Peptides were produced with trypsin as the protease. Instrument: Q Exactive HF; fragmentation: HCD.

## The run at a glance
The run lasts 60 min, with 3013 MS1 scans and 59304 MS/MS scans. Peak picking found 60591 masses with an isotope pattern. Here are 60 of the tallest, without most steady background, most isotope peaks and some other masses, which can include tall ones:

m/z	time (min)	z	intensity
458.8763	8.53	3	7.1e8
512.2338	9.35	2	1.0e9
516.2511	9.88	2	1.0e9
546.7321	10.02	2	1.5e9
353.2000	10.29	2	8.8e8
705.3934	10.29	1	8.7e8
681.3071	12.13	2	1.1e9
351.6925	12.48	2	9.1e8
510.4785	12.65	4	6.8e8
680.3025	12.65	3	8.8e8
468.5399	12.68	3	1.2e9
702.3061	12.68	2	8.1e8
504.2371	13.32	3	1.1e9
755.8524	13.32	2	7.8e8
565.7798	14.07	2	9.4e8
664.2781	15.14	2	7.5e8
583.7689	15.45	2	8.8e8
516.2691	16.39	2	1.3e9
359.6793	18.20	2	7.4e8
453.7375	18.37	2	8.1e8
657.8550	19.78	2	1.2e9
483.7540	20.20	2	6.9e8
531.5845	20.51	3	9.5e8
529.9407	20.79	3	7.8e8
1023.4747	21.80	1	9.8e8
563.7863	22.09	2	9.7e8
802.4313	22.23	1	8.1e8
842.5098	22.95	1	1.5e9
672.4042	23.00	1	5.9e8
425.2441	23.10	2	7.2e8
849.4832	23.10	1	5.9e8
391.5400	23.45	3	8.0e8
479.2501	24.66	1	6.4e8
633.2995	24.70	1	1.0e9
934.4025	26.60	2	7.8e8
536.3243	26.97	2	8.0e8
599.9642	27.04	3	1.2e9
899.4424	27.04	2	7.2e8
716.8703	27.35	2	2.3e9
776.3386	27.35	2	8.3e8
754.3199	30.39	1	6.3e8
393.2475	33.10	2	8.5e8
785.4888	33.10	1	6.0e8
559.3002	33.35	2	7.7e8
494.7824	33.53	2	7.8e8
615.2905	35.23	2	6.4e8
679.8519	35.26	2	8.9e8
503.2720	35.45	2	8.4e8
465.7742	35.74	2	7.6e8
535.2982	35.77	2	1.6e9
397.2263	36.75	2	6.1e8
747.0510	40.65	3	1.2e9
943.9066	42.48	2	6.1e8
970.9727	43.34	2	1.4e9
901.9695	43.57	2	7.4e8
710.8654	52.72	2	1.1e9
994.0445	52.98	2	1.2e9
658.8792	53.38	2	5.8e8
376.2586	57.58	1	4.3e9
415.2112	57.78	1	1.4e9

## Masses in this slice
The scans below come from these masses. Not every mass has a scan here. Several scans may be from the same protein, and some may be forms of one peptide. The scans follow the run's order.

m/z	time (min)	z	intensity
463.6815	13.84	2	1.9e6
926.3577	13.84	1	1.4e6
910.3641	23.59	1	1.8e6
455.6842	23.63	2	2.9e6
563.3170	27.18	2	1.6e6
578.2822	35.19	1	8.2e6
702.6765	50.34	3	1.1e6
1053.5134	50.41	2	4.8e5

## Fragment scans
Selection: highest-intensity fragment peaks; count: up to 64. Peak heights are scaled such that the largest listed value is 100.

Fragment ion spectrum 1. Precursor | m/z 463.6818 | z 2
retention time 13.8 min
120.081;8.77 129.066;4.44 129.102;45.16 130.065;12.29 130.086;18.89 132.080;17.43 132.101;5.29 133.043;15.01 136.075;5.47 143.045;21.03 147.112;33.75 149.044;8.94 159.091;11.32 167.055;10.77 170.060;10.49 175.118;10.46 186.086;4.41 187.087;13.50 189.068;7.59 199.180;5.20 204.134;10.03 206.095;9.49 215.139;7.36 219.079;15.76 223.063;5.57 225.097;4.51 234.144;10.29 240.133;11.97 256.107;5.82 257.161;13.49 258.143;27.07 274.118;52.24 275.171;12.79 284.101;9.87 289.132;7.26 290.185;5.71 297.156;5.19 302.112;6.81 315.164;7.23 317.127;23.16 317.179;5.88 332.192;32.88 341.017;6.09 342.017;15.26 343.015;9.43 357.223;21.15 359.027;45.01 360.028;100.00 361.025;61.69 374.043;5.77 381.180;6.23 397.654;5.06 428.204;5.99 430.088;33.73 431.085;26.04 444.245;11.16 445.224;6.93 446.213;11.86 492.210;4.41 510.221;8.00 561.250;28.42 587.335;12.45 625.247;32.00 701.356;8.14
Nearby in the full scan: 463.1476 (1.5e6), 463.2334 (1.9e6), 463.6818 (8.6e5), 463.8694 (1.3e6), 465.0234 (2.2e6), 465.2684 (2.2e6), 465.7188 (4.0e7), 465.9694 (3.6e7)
Assigned peaks: y1 +K (147.112); y2 +S (234.144); y3 +M(ox) (381.180); y4 +E (510.221); y5 +D (625.247); b2 +DW (302.112); y1-H2O (129.102); y1-NH3 (130.086); y3-CH4SO (317.179); y4-H2O (492.210); y5-CH4SO (561.250); y6-NH3 2+ (397.654); b2-H2O (284.101); a2 (274.118); W immonium (159.091)
Peptide: DWDEM(ox)SK, high, 99%

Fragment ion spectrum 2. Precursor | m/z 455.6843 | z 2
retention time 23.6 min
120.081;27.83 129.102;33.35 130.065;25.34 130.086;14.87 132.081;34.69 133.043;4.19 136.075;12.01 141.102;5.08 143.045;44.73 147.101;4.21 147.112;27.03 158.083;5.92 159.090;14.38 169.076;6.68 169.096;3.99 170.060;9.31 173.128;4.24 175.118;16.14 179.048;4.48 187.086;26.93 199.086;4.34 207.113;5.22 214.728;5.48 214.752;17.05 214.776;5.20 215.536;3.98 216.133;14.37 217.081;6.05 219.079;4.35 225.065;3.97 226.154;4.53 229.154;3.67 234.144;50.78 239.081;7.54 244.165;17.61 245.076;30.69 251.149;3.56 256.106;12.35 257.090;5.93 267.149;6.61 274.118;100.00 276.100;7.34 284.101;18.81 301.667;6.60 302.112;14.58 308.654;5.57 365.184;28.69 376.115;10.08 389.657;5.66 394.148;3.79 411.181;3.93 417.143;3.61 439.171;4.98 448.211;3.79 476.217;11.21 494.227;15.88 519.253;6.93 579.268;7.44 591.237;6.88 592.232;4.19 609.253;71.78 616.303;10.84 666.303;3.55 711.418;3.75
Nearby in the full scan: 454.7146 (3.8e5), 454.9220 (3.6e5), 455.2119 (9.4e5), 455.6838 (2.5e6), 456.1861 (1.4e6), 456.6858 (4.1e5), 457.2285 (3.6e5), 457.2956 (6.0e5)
Against scan 1, this peptide measures about 16.00 Da lighter. Recurring here: scan 1's b2, y1 and y2. Shifted by that mass: scan 1's y3 to 365.184, y4 to 494.227, y5 to 609.253.
Assigned peaks: y1 +K (147.112); y2 +S (234.144); y3 +M (365.184); y4 +E (494.227); y5 +D (609.253); b2 +DW (302.112); b3 +D (417.143); y1-H2O (129.102); y1-NH3 (130.086); y2-H2O (216.133); y4-H2O (476.217); y5-H2O (591.237); y5-NH3 (592.232); y6-NH3 2+ (389.657); b2-H2O (284.101); a2 (274.118); internal DE-CO (217.081); internal MS (219.079); internal DE (245.076); internal DEM (376.115); W immonium (159.090)
Peptide: DWDEMSK, high, 99%

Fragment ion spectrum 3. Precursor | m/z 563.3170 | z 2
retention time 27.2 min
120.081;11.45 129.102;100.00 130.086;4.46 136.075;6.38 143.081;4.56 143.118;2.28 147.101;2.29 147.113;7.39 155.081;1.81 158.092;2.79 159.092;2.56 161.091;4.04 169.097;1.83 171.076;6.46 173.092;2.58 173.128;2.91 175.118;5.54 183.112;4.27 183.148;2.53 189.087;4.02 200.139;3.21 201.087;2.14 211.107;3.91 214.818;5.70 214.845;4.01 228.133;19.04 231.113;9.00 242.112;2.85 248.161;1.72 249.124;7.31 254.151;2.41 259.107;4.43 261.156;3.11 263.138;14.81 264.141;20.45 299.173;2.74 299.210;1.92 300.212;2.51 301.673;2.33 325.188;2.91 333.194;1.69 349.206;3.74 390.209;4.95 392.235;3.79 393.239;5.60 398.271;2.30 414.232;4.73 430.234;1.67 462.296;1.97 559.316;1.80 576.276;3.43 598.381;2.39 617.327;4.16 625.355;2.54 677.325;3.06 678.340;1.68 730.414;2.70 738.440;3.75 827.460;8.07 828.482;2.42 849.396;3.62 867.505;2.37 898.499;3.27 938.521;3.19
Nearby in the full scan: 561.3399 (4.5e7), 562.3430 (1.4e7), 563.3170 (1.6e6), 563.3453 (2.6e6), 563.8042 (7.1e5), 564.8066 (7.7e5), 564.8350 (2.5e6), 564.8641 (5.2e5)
Assigned peaks: y1 +K (147.113); y2 +N (261.156); y5 +NIE (617.327); y6 +I (730.414); y7 +P (827.460); y7 2+ (414.232); y8 +A (898.499); b2 +LN (228.133); b3 +A (299.173); y1-H2O (129.102); y1-NH3 (130.086); b2-NH3 (211.107); a2 (200.139)
Peptide: LNAPINIENK, high, 99%

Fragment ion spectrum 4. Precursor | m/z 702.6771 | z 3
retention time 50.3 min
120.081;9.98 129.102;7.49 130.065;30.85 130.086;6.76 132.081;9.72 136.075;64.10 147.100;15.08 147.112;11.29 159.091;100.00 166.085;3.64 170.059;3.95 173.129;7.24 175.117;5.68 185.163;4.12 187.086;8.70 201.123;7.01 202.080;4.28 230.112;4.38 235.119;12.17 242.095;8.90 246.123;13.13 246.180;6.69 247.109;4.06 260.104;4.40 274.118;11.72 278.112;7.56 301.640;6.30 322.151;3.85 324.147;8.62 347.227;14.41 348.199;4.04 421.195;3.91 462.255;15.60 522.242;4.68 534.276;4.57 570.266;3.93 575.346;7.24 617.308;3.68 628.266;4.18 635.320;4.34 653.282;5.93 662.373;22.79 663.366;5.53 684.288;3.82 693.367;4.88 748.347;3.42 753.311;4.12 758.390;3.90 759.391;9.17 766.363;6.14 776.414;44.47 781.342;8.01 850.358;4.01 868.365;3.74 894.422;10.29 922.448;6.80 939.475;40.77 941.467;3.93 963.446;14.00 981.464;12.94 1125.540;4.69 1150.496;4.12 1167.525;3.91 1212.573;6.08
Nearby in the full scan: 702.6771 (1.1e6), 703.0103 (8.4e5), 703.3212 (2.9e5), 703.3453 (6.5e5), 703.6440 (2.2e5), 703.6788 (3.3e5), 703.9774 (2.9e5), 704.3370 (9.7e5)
Assigned peaks: y1 +K (147.112); y2 +V (246.180); y3 +T (347.227); y4 +D (462.255); y5 +I (575.346); y6 +S (662.373); y7 +N (776.414); y8 +Y (939.475); y9 +W (1125.540); y10 +S (1212.573); b3 +IPH (348.199); b4 +W (534.276); b5 +T (635.320); b6 +M (766.363); b7 +Q (894.422); b8 +S (981.464); b9 +W (1167.525); y1-H2O (129.102); y1-NH3 (130.086); y7-H2O (758.390); y7-NH3 (759.391); y8-NH3 (922.448); b5-H2O (617.308); b6-H2O (748.347); b8-H2O (963.446); b9-NH3 (1150.496); internal SI-CO (173.129); internal SI (201.123); internal NS (202.080); internal PH (235.119); internal SW-CO (246.123); internal MQ (260.104); internal SW (274.118); internal YN (278.112); internal PHW (421.195); internal PHWT (522.242); internal PHWTM (653.282); internal PHWTMQ (781.342); Y immonium (136.075); W immonium (159.091)
Peptide: IPHWTMQSWYNSIDTVK, high, 99%

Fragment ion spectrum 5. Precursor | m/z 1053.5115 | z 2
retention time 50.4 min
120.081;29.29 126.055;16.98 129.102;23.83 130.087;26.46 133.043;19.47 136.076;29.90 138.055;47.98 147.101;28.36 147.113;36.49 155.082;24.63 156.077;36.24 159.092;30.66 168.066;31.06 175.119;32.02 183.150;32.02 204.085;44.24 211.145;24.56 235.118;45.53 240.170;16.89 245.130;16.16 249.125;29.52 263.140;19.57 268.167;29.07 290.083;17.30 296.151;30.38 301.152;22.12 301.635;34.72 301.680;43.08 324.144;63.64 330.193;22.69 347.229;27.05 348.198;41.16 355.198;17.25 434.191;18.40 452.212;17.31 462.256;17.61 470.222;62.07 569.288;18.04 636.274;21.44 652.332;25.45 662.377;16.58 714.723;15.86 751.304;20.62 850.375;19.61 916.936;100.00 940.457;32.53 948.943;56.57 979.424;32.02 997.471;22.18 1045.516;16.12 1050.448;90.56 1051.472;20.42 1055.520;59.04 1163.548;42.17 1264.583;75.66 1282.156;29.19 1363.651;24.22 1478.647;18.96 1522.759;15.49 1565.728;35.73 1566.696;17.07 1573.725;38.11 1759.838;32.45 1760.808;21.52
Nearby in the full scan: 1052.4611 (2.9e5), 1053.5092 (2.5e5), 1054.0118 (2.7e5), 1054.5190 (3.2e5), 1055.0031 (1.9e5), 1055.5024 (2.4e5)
Same neutral mass as scan 4, in a different charge state and at about the same time. Shared peaks include scan 4's y1, y3, y4 and y6.
Assigned peaks: y1 +K (147.113); y3 +TV (347.229); y4 +D (462.256); y6 +SI (662.377); b2 +IP (211.145); y1-H2O (129.102); y1-NH3 (130.087); b3-H2O (330.193); a2 (183.150); Y immonium (136.076); W immonium (159.092)
Peptide: IPHWTMQSWYNSIDTVK, fairly high, 90%

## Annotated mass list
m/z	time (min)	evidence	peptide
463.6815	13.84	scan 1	DWDEM(ox)SK
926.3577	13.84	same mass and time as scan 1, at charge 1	DWDEM(ox)SK
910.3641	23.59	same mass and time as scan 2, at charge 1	DWDEMSK
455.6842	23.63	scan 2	DWDEMSK
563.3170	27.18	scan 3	LNAPINIENK
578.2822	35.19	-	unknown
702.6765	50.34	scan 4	IPHWTMQSWYNSIDTVK
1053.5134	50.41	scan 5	IPHWTMQSWYNSIDTVK